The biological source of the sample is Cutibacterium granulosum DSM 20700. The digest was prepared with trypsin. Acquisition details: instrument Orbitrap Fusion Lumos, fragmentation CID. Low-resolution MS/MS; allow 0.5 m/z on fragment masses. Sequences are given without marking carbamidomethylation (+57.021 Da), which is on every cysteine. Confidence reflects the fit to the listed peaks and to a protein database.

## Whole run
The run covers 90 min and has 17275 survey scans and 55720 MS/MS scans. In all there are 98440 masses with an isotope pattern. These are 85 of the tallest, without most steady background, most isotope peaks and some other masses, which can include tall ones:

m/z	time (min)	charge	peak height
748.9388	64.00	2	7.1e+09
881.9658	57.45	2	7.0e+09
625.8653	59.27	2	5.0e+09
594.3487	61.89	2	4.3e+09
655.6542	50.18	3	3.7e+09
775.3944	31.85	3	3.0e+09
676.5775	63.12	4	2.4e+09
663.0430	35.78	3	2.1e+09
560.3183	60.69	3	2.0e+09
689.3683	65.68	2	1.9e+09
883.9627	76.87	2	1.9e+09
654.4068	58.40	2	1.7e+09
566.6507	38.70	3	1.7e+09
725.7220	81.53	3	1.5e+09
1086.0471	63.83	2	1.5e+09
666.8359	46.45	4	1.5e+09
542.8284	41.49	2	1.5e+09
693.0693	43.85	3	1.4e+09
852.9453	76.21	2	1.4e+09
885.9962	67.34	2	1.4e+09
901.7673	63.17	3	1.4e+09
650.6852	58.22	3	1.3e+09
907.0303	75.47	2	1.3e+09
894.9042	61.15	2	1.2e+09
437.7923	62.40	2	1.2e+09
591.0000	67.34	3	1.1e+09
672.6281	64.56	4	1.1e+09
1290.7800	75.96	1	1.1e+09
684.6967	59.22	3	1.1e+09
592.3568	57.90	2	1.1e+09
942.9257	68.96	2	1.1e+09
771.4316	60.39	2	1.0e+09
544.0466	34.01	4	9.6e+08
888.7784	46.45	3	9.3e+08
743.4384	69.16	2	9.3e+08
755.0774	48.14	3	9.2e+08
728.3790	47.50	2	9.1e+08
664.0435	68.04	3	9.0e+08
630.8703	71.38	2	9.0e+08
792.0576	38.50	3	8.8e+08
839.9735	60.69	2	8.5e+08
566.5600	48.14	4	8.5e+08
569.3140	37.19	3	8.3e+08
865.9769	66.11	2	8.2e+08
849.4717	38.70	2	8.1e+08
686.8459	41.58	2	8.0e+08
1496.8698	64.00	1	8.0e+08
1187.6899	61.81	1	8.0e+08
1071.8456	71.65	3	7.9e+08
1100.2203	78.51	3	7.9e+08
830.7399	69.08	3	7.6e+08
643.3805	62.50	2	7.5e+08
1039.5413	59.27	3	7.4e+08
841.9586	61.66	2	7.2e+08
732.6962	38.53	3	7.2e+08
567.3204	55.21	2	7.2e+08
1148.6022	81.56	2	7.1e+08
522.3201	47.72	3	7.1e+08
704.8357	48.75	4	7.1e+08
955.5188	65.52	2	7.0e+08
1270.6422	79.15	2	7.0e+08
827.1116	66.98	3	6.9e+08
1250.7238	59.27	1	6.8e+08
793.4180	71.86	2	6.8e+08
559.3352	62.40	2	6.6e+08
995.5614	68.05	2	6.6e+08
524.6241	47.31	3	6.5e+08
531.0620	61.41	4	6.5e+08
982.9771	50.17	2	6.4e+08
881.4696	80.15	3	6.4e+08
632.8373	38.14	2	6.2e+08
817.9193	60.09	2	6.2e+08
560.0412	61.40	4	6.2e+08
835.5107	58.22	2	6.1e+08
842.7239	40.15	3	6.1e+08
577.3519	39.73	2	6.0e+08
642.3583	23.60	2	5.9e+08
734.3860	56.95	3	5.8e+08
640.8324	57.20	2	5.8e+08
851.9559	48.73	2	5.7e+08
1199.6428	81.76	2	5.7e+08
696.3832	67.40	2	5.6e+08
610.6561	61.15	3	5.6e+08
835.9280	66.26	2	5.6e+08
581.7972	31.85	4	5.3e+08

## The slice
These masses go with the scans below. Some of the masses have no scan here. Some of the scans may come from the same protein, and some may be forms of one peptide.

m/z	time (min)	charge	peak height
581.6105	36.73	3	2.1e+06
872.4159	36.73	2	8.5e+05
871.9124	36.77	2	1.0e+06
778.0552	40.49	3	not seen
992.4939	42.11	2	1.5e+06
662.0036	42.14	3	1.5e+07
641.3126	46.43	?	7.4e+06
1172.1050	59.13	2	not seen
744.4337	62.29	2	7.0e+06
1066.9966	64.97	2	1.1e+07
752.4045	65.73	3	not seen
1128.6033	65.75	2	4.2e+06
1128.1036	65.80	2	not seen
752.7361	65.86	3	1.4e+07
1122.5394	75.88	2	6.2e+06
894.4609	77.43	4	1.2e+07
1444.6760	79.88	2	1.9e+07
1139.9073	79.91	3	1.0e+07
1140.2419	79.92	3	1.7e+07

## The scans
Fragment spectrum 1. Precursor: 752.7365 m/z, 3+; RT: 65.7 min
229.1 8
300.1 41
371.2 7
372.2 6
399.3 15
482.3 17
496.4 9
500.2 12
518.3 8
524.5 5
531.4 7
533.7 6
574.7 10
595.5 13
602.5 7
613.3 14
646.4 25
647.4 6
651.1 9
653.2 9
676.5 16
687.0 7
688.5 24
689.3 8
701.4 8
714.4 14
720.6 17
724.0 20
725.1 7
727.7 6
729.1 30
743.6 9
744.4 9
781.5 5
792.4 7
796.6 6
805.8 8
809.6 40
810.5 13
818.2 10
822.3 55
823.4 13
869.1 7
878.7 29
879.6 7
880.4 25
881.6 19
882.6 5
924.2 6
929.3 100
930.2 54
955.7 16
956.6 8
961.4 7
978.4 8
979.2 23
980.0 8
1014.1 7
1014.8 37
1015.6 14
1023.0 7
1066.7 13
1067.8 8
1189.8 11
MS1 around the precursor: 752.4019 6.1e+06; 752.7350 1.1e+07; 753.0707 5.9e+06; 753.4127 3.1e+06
Assigned peaks: 229.1 is b2, 300.1 is b3, 399.3 is b4, 482.3 is b5-18, 500.2 is b5 or y4-18, 518.3 is y4, 533.7 is y9(2+), 595.5 is b10(2+) or b6-18, 602.5 is y10(2+), 613.3 is b6, 646.4 is y6, 647.4 is y6+i, 651.1 is y11(2+), 676.5 is y17(3+), 688.5 is b11(2+), 714.4 is y18(3+), 724.0 is b12(2+), 729.1 is y12(2+), 781.5 is b7-18, 792.4 is y7-17, 796.6 is b13-18(2+), 805.8 is b13(2+), 809.6 is y7, 810.5 is y7+i, 822.3 is y13(2+), 878.7 is y14(2+), 880.4 is y8, 929.3 is y15(2+), 955.7 is b8, 956.6 is b8+i, 978.4 is y16(2+), 1014.1 is y17(2+), 1066.7 is y9, 1067.8 is y9+i, 1189.8 is b10
Best match: DIAVTLWRPHWAYGAFPVR via the M+1 peak
Estimated probability: 99%
Not ruled out: none
Protein: Glycine/betaine ABC transporter substrate-binding protein (L860_02940, A0A9X5LWR2)

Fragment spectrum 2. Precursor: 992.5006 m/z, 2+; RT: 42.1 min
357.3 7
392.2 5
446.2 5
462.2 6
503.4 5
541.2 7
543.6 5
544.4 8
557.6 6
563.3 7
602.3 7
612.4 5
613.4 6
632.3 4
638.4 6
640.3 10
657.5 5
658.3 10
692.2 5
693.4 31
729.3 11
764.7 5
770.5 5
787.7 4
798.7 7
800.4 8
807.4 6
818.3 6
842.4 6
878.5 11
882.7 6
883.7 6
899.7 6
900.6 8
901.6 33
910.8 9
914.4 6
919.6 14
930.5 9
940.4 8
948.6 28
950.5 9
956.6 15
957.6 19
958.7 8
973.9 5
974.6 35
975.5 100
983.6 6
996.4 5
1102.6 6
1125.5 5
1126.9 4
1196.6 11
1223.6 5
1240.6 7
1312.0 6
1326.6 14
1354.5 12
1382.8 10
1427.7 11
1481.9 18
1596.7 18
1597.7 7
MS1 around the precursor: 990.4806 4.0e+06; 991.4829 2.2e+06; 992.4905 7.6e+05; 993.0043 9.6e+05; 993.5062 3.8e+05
Assigned peaks: 503.4 is y4, 563.3 is b10(2+), 602.3 is y5, 640.3 is b6-18, 658.3 is b6, 770.5 is y6-18, 807.4 is y13(2+), 842.4 is y7-17, 919.6 is b16(2+), 983.6 is prec-18(2+), 996.4 is b9, 1102.6 is y9, 1125.5 is b10, 1196.6 is b11, 1326.6 is y11, 1382.8 is b12, 1427.7 is y12, 1481.9 is b13, 1596.7 is b14, 1597.7 is b14+i
Best match: AVAEWTSHNEAWVDKLK
Estimated probability: 99%
Not ruled out: none
Protein: Glycine/betaine ABC transporter substrate-binding protein (L860_02940, A0A9X5LWR2)

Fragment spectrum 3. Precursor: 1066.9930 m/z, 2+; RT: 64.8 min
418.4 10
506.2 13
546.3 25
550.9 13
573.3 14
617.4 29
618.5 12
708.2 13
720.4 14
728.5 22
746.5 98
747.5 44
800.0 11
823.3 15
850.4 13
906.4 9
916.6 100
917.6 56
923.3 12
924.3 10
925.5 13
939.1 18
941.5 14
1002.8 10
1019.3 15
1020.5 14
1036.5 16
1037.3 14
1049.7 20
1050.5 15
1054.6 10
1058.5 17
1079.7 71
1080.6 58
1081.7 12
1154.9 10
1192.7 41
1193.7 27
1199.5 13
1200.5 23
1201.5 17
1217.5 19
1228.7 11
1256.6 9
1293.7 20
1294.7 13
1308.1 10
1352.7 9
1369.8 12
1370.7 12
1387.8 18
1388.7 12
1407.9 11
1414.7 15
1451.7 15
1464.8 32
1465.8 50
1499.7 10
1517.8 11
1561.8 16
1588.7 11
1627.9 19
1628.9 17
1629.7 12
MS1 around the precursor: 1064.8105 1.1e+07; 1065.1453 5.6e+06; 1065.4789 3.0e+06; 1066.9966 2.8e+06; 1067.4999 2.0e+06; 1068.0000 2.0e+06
Assigned peaks: 418.4 is y4, 506.2 is b5, 546.3 is y6, 617.4 is y7, 618.5 is y7+i, 708.2 is b7-18, 746.5 is y8, 747.5 is y8+i, 823.3 is b8-17, 916.6 is y10, 917.6 is y10+i, 923.3 is b9-18, 941.5 is b9, 1036.5 is b10-18, 1054.6 is b10, 1079.7 is y11, 1080.6 is y11+i, 1192.7 is y12, 1193.7 is y12+i, 1199.5 is b11-18, 1200.5 is b11-17, 1201.5 is b11-17+i, 1217.5 is b11, 1256.6 is b12-18, 1293.7 is y13, 1294.7 is y13+i, 1370.7 is b13-17, 1387.8 is b13, 1388.7 is b13+i, 1407.9 is y14, 1464.8 is y15, 1499.7 is b14-17, 1627.9 is y16, 1628.9 is y16+i
Best match: SMGDDYGNTLYGIEAGAGLTK
Estimated probability: 99%
Not ruled out: none
Protein: Glycine/betaine ABC transporter substrate-binding protein (L860_02940, A0A9X5LWR2)

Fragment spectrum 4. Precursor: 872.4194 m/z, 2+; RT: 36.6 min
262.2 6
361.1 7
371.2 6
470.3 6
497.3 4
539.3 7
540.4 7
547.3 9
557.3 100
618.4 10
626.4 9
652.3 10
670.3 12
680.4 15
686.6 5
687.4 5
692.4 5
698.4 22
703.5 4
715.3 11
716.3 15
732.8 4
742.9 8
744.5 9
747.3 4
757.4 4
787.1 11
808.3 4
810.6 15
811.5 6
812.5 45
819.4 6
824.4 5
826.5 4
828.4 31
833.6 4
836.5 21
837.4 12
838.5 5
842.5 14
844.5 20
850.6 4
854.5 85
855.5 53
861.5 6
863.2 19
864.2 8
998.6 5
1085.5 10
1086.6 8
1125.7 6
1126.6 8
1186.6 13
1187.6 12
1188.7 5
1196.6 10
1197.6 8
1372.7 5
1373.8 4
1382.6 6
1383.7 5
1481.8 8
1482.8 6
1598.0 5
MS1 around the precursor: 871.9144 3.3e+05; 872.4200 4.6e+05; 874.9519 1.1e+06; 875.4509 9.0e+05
Assigned peaks: 262.2 is y2, 361.1 is y3, 371.2 is b4, 539.3 is b5-18, 547.3 is y4, 557.3 is b5, 618.4 is y5, 747.3 is y6, 787.1 is y13(2+), 836.5 is y14(2+), 844.5 is y7-17, 854.5 is a8, 861.5 is y7, 863.2 is prec-18(2+), 998.6 is y8, 1085.5 is y9, 1086.6 is y9+i, 1125.7 is b10, 1186.6 is y10, 1187.6 is y10+i, 1196.6 is b11, 1197.6 is b11+i, 1372.7 is y11, 1373.8 is y11+i, 1382.6 is b12, 1383.7 is b12+i, 1481.8 is b13, 1482.8 is b13+i
Best match: AVAEWTSHNEAWVDK via the M+1 peak
Estimated probability: 90%
Not ruled out: none
Protein: Glycine/betaine ABC transporter substrate-binding protein (L860_02940, A0A9X5LWR2)

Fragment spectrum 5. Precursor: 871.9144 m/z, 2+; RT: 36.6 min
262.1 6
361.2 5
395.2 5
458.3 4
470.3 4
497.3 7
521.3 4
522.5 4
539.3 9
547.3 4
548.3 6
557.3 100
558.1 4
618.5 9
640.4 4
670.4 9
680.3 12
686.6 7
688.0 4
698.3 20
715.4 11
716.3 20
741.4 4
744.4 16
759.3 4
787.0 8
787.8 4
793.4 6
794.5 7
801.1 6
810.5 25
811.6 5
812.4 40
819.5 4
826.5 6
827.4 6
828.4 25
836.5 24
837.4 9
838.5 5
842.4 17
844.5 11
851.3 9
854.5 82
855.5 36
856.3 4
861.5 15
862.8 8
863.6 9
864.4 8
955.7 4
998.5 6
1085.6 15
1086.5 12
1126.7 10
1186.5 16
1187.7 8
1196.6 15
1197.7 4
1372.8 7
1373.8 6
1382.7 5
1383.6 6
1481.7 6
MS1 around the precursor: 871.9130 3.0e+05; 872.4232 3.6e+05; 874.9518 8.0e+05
Relative to scan 2, the neutral mass is about 241.17 Da lighter. The peaks in common include scan 2's b11, b12 and b13. Moved by the same mass: that scan's y4 to 262.1 (y2 here), y5 to 361.2 (y3 here), y9 to 861.5 (y7 here), y11 to 1085.6 (y9 here), y12 to 1186.5 (y10 here).
Assigned peaks: 262.1 is y2, 361.2 is y3, 539.3 is b5-18, 547.3 is y4, 557.3 is b5, 618.5 is y5, 640.4 is b6-18, 787.0 is y13(2+), 836.5 is y14(2+), 844.5 is y7-17, 854.5 is a8, 861.5 is y7, 998.5 is y8, 1085.6 is y9, 1086.5 is y9+i, 1186.5 is y10, 1187.7 is y10+i, 1196.6 is b11, 1197.7 is b11+i, 1372.8 is y11, 1373.8 is y11+i, 1382.7 is b12, 1481.7 is b13
Best match: AVAEWTSHNEAWVDK
Estimated probability: 99%
Not ruled out: none
Protein: Glycine/betaine ABC transporter substrate-binding protein (L860_02940, A0A9X5LWR2)

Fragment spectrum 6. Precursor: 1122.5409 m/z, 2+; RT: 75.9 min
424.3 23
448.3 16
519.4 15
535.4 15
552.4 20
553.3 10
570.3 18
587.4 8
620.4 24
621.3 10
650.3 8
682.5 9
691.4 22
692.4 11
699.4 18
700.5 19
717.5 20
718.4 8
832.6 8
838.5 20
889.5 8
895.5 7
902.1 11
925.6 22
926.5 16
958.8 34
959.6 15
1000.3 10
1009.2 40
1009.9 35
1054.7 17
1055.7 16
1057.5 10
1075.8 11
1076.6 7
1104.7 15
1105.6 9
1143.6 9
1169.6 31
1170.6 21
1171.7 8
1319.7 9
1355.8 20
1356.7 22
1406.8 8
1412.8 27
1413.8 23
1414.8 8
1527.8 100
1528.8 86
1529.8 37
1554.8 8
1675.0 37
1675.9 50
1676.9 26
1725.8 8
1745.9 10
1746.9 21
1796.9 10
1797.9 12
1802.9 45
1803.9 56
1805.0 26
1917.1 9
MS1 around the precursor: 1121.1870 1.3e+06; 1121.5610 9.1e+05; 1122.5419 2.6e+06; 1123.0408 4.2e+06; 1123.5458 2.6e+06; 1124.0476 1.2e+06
Assigned peaks: 424.3 is b4-18, 448.3 is y4, 519.4 is y5, 552.4 is b6-18, 570.3 is b6, 620.4 is y6, 621.3 is y6+i, 691.4 is y7, 692.4 is y7+i, 699.4 is b7-18, 700.5 is b7-17, 717.5 is b7, 718.4 is b7+i, 832.6 is b8, 838.5 is y8, 889.5 is b9, 902.1 is y17(2+), 925.6 is y9, 926.5 is y9+i, 958.8 is y18(2+), 1009.2 is y19(2+), 1054.7 is y10, 1075.8 is b10, 1076.6 is b10+i, 1169.6 is y11, 1170.6 is y11+i, 1319.7 is b12, 1355.8 is y12, 1406.8 is b13, 1412.8 is y13, 1413.8 is y13+i, 1527.8 is y14, 1528.8 is y14+i, 1675.0 is y15, 1725.8 is b16, 1745.9 is y16, 1796.9 is b17, 1797.9 is b17+i, 1802.9 is y17, 1803.9 is y17+i
Best match: NITIGAFN(deam)GWDESFATAGIMK
Estimated probability: 98%
Not ruled out: none
Protein: Glycine/betaine ABC transporter substrate-binding protein (L860_02940, A0A9X5LWR2)

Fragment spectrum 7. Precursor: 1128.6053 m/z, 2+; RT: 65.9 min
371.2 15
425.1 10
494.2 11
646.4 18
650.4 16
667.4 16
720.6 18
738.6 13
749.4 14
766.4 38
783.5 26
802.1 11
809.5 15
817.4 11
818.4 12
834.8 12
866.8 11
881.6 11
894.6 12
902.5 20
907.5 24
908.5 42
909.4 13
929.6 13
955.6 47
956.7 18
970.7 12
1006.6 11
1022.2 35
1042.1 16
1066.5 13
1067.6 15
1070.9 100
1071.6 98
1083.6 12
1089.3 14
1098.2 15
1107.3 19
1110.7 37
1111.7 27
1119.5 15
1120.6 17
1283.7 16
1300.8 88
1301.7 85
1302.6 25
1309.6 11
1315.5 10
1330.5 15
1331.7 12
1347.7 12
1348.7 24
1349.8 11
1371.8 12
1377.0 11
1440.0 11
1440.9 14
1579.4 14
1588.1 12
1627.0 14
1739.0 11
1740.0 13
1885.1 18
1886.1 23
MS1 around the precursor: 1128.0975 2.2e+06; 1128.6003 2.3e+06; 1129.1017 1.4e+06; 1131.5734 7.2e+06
Assigned peaks: 371.2 is y3, 646.4 is y6, 809.5 is y7, 955.6 is b8, 956.7 is b8+i, 1066.5 is y9, 1070.9 is y18(2+), 1119.5 is prec-18(2+), 1283.7 is y11-17, 1300.8 is y11, 1301.7 is y11+i, 1739.0 is y14-17, 1740.0 is y14-17+i, 1885.1 is b16, 1886.1 is b16+i
Best match: DIAVTLWRPHWAYGAFPVR via the M+1 peak
Estimated probability: 75%
Not ruled out: none
Protein: Glycine/betaine ABC transporter substrate-binding protein (L860_02940, A0A9X5LWR2), if the peptide is right

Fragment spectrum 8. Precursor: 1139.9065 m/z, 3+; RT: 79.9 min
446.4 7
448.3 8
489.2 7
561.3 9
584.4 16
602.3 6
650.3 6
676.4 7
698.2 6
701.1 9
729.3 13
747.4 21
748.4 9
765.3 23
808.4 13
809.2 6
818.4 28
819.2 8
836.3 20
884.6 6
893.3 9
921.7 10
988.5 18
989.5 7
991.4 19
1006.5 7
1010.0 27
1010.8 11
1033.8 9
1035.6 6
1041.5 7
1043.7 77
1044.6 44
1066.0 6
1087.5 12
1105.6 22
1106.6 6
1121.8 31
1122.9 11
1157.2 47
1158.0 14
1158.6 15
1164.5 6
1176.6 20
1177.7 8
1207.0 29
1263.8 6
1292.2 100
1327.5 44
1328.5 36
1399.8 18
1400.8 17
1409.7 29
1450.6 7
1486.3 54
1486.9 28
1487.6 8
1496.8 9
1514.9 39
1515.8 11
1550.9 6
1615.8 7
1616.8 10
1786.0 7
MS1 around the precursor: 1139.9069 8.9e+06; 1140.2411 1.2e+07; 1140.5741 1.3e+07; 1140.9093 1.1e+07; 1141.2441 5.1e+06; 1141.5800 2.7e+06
Assigned peaks: 448.3 is b5, 602.3 is b7, 729.3 is y19(3+), 747.4 is b8-18, 748.4 is b8-18+i, 765.3 is b8, 808.4 is a9 or y14(2+), 818.4 is b9-18, 819.2 is b9-18+i, 836.3 is b9, 893.3 is b10 or b19-18(2+), 921.7 is y16(2+), 988.5 is b11-18, 989.5 is b11-18+i, 1006.5 is b11, 1010.0 is b21(2+) or y29(3+), 1033.8 is y30(3+), 1035.6 is y18(2+), 1043.7 is y9, 1044.6 is y9+i, 1087.5 is b12-18, 1105.6 is b12, 1106.6 is b12+i, 1121.8 is y20(2+), 1157.2 is y21(2+), 1158.6 is b13-18, 1176.6 is b13, 1177.7 is b13+i, 1207.0 is y22(2+), 1327.5 is y25(2+), 1399.8 is y12, 1400.8 is y12+i, 1615.8 is y14
Best match: GFDAGPGYAGLVAGDIDLITDGWLPLTHADYVK
Estimated probability: 90%
Not ruled out: none
Protein: Glycine/betaine ABC transporter substrate-binding protein (L860_02940, A0A9X5LWR2)

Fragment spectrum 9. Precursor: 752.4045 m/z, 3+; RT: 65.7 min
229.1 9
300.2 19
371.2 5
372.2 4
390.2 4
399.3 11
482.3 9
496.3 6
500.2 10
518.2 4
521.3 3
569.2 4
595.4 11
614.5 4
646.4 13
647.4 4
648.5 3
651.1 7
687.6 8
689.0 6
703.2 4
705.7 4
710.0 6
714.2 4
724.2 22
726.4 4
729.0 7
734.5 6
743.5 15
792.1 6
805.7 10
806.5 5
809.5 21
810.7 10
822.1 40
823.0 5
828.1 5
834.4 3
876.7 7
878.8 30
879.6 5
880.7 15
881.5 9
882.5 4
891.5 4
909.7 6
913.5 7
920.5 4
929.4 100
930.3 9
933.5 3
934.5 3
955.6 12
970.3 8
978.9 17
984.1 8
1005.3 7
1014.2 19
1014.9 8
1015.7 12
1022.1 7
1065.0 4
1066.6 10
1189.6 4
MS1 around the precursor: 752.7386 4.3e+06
Assigned peaks: 229.1 is b2, 300.2 is b3, 371.2 is y3, 399.3 is b4, 482.3 is b5-18, 500.2 is b5, 595.4 is b6-18 or b10(2+), 646.4 is y6, 647.4 is y6+i, 651.1 is y11(2+), 724.2 is b12(2+), 729.0 is y12(2+), 805.7 is b13(2+), 809.5 is y7, 822.1 is y13(2+), 878.8 is y14(2+), 880.7 is y8, 881.5 is y8+i, 929.4 is y15(2+), 955.6 is b8, 978.9 is y16(2+), 1014.2 is y17(2+), 1066.6 is y9, 1189.6 is b10
Best match: DIAVTLWRPHWAYGAFPVR
Estimated probability: 99%
Not ruled out: none
Protein: Glycine/betaine ABC transporter substrate-binding protein (L860_02940, A0A9X5LWR2)

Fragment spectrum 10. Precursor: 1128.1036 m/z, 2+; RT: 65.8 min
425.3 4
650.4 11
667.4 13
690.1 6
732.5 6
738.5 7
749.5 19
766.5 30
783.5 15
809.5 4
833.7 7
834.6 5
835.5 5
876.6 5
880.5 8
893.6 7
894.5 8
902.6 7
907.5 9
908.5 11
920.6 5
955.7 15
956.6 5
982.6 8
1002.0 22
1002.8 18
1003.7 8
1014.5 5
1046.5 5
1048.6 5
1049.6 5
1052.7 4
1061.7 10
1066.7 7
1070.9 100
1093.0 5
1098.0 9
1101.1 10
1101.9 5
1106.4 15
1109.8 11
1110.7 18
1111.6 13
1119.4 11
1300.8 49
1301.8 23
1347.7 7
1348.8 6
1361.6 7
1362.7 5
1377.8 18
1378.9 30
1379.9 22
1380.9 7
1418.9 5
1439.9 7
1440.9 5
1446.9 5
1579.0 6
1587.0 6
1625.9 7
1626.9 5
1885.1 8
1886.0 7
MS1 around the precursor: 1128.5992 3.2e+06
The same neutral mass as scan 9, in a different charge state and at about the same time. Shared peaks include scan 9's b8, y7, y8 and y9.
Assigned peaks: 809.5 is y7, 880.5 is y8, 955.7 is b8, 956.6 is b8+i, 1048.6 is y9-18, 1052.7 is b9, 1061.7 is y18-18(2+), 1066.7 is y9, 1070.9 is y18(2+), 1119.4 is prec-18(2+), 1300.8 is y11, 1301.8 is y11+i, 1347.7 is a11, 1418.9 is a12, 1439.9 is y12-17, 1440.9 is y12-17+i, 1446.9 is b12, 1625.9 is y13-17, 1626.9 is y13-17+i, 1885.1 is b16, 1886.0 is b16+i
Best match: DIAVTLWRPHWAYGAFPVR
Estimated probability: 99%
Not ruled out: none
Protein: Glycine/betaine ABC transporter substrate-binding protein (L860_02940, A0A9X5LWR2)

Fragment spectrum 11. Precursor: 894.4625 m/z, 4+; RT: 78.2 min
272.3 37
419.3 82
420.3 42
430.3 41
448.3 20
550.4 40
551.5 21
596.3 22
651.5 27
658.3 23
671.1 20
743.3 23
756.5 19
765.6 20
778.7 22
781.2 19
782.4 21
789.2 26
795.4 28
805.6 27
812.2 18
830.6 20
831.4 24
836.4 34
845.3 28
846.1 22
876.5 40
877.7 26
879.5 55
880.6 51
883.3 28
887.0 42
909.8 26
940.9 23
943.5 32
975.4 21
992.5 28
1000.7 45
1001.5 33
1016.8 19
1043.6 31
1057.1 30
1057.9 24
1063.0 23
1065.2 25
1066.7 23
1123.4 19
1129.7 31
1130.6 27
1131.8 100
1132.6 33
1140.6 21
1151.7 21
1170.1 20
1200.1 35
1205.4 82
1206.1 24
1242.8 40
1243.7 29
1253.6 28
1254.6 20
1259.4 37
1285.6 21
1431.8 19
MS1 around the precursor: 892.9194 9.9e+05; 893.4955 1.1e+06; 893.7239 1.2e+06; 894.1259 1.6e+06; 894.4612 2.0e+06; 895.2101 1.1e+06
Assigned peaks: 448.3 is b5, 778.7 is y13(2+), 781.2 is y20(3+), 789.2 is b17(2+), 836.4 is b9, 943.5 is b20-18(2+) or y16(2+), 1057.1 is y18(2+), 1131.8 is b23(2+), 1200.1 is y21(2+)
Best match: GFDAGPGYAGLVAGDIDLITDGWLPLTHADYVKR via the M+1 peak
Estimated probability: 55%
Not ruled out: none
Protein: Glycine/betaine ABC transporter substrate-binding protein (L860_02940, A0A9X5LWR2), if the peptide is right

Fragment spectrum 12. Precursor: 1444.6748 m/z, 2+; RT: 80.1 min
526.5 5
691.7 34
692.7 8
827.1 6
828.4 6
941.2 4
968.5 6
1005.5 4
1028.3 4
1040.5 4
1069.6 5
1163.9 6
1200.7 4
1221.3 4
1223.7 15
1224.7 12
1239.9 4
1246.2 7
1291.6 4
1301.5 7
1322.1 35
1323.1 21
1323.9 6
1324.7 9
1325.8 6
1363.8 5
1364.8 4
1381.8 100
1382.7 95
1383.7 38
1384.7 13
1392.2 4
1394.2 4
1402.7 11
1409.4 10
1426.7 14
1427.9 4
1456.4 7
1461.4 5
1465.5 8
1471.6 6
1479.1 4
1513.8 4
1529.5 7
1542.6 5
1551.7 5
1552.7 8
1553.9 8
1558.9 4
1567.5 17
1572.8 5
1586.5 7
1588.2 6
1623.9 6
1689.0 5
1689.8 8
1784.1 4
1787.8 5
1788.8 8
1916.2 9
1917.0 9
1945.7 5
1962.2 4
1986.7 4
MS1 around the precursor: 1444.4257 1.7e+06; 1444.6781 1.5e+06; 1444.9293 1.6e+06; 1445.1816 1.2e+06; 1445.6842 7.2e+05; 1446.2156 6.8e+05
Assigned peaks: none
Best match: no peptide assigned

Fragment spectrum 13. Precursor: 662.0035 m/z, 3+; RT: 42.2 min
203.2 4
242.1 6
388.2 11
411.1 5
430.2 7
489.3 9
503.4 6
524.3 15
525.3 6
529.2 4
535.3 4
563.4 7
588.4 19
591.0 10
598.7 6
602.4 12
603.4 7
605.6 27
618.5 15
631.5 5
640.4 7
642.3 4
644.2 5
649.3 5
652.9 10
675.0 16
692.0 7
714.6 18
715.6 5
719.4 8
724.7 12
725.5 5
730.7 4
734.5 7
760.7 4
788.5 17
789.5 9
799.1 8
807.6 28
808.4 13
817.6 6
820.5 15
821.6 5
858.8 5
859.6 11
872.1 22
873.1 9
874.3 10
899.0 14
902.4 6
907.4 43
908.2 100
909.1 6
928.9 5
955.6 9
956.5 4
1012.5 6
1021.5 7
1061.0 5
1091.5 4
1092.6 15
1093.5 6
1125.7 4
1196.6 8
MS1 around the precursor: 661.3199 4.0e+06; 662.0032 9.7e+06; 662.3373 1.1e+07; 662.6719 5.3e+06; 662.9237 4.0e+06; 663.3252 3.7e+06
The same neutral mass as scan 2, in a different charge state and at about the same time. The peaks in common include scan 2's b10, b10(2+), b11, y4, y5 and y13(2+).
Assigned peaks: 388.2 is y3, 503.4 is y4, 563.4 is b10(2+), 598.7 is b11(2+), 602.4 is y5, 605.6 is y15(3+), 640.4 is b6-18, 692.0 is b12(2+), 714.6 is y12(2+), 788.5 is y6, 789.5 is y6+i, 807.6 is y13(2+), 859.6 is y7, 872.1 is y14(2+), 907.4 is y15(2+), 1125.7 is b10, 1196.6 is b11
Best match: AVAEWTSHNEAWVDKLK
Estimated probability: 99%
Not ruled out: none
Protein: Glycine/betaine ABC transporter substrate-binding protein (L860_02940, A0A9X5LWR2)

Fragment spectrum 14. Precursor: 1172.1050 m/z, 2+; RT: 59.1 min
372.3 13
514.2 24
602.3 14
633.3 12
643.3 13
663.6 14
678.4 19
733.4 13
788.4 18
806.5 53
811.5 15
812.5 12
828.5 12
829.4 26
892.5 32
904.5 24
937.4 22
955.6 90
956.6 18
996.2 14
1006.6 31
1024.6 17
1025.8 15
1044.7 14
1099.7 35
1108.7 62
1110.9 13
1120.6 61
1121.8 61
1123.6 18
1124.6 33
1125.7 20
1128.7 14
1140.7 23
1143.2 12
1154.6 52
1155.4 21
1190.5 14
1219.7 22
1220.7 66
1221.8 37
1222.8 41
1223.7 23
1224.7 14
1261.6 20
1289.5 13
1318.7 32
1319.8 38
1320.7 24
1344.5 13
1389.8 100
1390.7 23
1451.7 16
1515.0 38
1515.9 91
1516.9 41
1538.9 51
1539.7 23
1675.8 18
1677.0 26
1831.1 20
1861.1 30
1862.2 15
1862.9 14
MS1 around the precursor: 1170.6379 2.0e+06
Assigned peaks: none
Best match: no confident match

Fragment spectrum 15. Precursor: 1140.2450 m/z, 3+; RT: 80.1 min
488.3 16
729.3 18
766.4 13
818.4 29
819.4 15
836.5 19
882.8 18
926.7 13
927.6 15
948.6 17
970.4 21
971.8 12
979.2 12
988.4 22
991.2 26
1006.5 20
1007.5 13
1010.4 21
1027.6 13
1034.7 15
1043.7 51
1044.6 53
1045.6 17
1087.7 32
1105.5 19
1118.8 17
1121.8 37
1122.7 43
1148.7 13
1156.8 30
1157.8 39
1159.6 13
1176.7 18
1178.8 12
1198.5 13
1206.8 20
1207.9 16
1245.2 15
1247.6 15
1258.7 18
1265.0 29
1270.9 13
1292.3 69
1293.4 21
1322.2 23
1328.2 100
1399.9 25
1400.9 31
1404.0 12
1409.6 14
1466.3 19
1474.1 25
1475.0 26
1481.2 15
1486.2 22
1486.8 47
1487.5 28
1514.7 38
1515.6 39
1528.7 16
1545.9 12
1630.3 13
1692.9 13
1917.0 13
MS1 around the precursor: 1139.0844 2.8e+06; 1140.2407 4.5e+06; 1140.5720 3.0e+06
Assigned peaks: 729.3 is y19(3+), 818.4 is b9-18, 819.4 is b9-18+i, 836.5 is b9, 979.2 is y17(2+), 991.2 is y28(3+), 1006.5 is b11, 1007.5 is b11+i, 1043.7 is y9, 1087.7 is b12-18, 1105.5 is b12, 1121.8 is y20(2+), 1122.7 is b23-18(2+), 1156.8 is y10, 1176.7 is b13, 1206.8 is y22(2+), 1399.9 is y12, 1486.2 is y28(2+), 1514.7 is y13 or y29(2+)
Best match: GFDAGPGYAGLVAGDIDLITDGWLPLTHADYVK via the M+1 peak
Estimated probability: 90%
Not ruled out: none
Protein: Glycine/betaine ABC transporter substrate-binding protein (L860_02940, A0A9X5LWR2)

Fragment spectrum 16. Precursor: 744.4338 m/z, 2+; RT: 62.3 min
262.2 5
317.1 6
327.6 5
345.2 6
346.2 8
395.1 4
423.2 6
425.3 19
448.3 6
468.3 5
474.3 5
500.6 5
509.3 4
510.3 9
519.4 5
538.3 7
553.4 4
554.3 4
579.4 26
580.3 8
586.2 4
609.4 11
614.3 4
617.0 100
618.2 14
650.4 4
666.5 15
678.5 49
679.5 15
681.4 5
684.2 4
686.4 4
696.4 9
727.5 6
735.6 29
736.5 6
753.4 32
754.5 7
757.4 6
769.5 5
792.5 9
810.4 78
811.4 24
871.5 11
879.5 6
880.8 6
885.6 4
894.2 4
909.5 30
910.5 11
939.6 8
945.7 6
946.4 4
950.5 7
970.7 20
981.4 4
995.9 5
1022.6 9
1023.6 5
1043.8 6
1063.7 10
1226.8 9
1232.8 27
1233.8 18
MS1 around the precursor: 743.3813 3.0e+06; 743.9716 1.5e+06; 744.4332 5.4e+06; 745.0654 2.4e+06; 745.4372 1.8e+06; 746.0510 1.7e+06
Assigned peaks: 262.2 is y2, 425.3 is y3, 448.3 is b5-18, 538.3 is y4, 579.4 is b6, 580.3 is b6+i, 609.4 is y5, 617.0 is y12(2+), 666.5 is y13(2+), 678.5 is b7, 679.5 is b7+i, 696.4 is y6, 753.4 is y7, 754.5 is y7+i, 792.5 is b9 or y8-18, 810.4 is y8, 811.4 is y8+i, 879.5 is b10, 909.5 is y9, 910.5 is y9+i, 950.5 is b11, 1022.6 is y10, 1023.6 is y10+i, 1063.7 is b12, 1226.8 is b13, 1232.8 is y12, 1233.8 is y12+i
Best match: GVVPILVGGSALYSR
Estimated probability: 99%
Not ruled out: none
Protein: tRNA dimethylallyltransferase (miaA, U1FF95)

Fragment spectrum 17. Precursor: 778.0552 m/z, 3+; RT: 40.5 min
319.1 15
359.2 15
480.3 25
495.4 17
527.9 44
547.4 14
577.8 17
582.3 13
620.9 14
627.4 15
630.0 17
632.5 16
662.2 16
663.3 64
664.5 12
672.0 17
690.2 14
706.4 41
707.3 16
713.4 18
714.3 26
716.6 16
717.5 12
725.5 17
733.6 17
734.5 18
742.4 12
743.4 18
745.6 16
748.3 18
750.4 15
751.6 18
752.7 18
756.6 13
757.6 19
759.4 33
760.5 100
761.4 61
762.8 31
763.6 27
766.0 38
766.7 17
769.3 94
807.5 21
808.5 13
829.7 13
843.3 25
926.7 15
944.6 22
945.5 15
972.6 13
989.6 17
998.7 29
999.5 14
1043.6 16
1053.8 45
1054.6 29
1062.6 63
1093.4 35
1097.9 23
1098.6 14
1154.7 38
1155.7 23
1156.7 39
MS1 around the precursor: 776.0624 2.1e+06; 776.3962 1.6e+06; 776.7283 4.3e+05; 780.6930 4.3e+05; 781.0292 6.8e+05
Assigned peaks: none
Best match: no peptide assigned

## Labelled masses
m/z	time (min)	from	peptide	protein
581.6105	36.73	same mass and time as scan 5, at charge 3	AVAEWTSHNEAWVDK	Glycine/betaine ABC transporter substrate-binding protein (A0A9X5LWR2)
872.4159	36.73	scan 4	AVAEWTSHNEAWVDK via the M+1 peak	Glycine/betaine ABC transporter substrate-binding protein (A0A9X5LWR2)
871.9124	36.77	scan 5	AVAEWTSHNEAWVDK	Glycine/betaine ABC transporter substrate-binding protein (A0A9X5LWR2)
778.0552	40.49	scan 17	unknown	-
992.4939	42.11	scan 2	AVAEWTSHNEAWVDKLK	Glycine/betaine ABC transporter substrate-binding protein (A0A9X5LWR2)
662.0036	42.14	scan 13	AVAEWTSHNEAWVDKLK	Glycine/betaine ABC transporter substrate-binding protein (A0A9X5LWR2)
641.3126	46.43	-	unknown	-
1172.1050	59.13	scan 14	unknown	-
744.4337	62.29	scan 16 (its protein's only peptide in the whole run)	GVVPILVGGSALYSR	miaA (rests on one peptide)
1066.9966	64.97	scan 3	SMGDDYGNTLYGIEAGAGLTK	Glycine/betaine ABC transporter substrate-binding protein (A0A9X5LWR2)
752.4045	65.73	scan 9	DIAVTLWRPHWAYGAFPVR	Glycine/betaine ABC transporter substrate-binding protein (A0A9X5LWR2)
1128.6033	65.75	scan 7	DIAVTLWRPHWAYGAFPVR via the M+1 peak (uncertain)	Glycine/betaine ABC transporter substrate-binding protein (A0A9X5LWR2), if the peptide is right
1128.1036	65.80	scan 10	DIAVTLWRPHWAYGAFPVR	Glycine/betaine ABC transporter substrate-binding protein (A0A9X5LWR2)
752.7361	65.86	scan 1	DIAVTLWRPHWAYGAFPVR via the M+1 peak	Glycine/betaine ABC transporter substrate-binding protein (A0A9X5LWR2)
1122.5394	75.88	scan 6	NITIGAFN(deam)GWDESFATAGIMK	Glycine/betaine ABC transporter substrate-binding protein (A0A9X5LWR2)
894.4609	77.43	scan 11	GFDAGPGYAGLVAGDIDLITDGWLPLTHADYVKR via the M+1 peak (uncertain)	Glycine/betaine ABC transporter substrate-binding protein (A0A9X5LWR2), if the peptide is right
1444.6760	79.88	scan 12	unknown	-
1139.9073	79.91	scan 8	GFDAGPGYAGLVAGDIDLITDGWLPLTHADYVK	Glycine/betaine ABC transporter substrate-binding protein (A0A9X5LWR2)
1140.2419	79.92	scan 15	GFDAGPGYAGLVAGDIDLITDGWLPLTHADYVK via the M+1 peak	Glycine/betaine ABC transporter substrate-binding protein (A0A9X5LWR2)

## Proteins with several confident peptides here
- Scans 1, 2, 3, 4, 5, 6, 8, 9, 10, 13 and 15: 6 peptides of Glycine/betaine ABC transporter substrate-binding protein (L860_02940, A0A9X5LWR2). These scans cover residues 69-89, 103-135, 171-191, 229-247 and 312-328 of its 335 residues. Scans 7 and 11 may belong here too.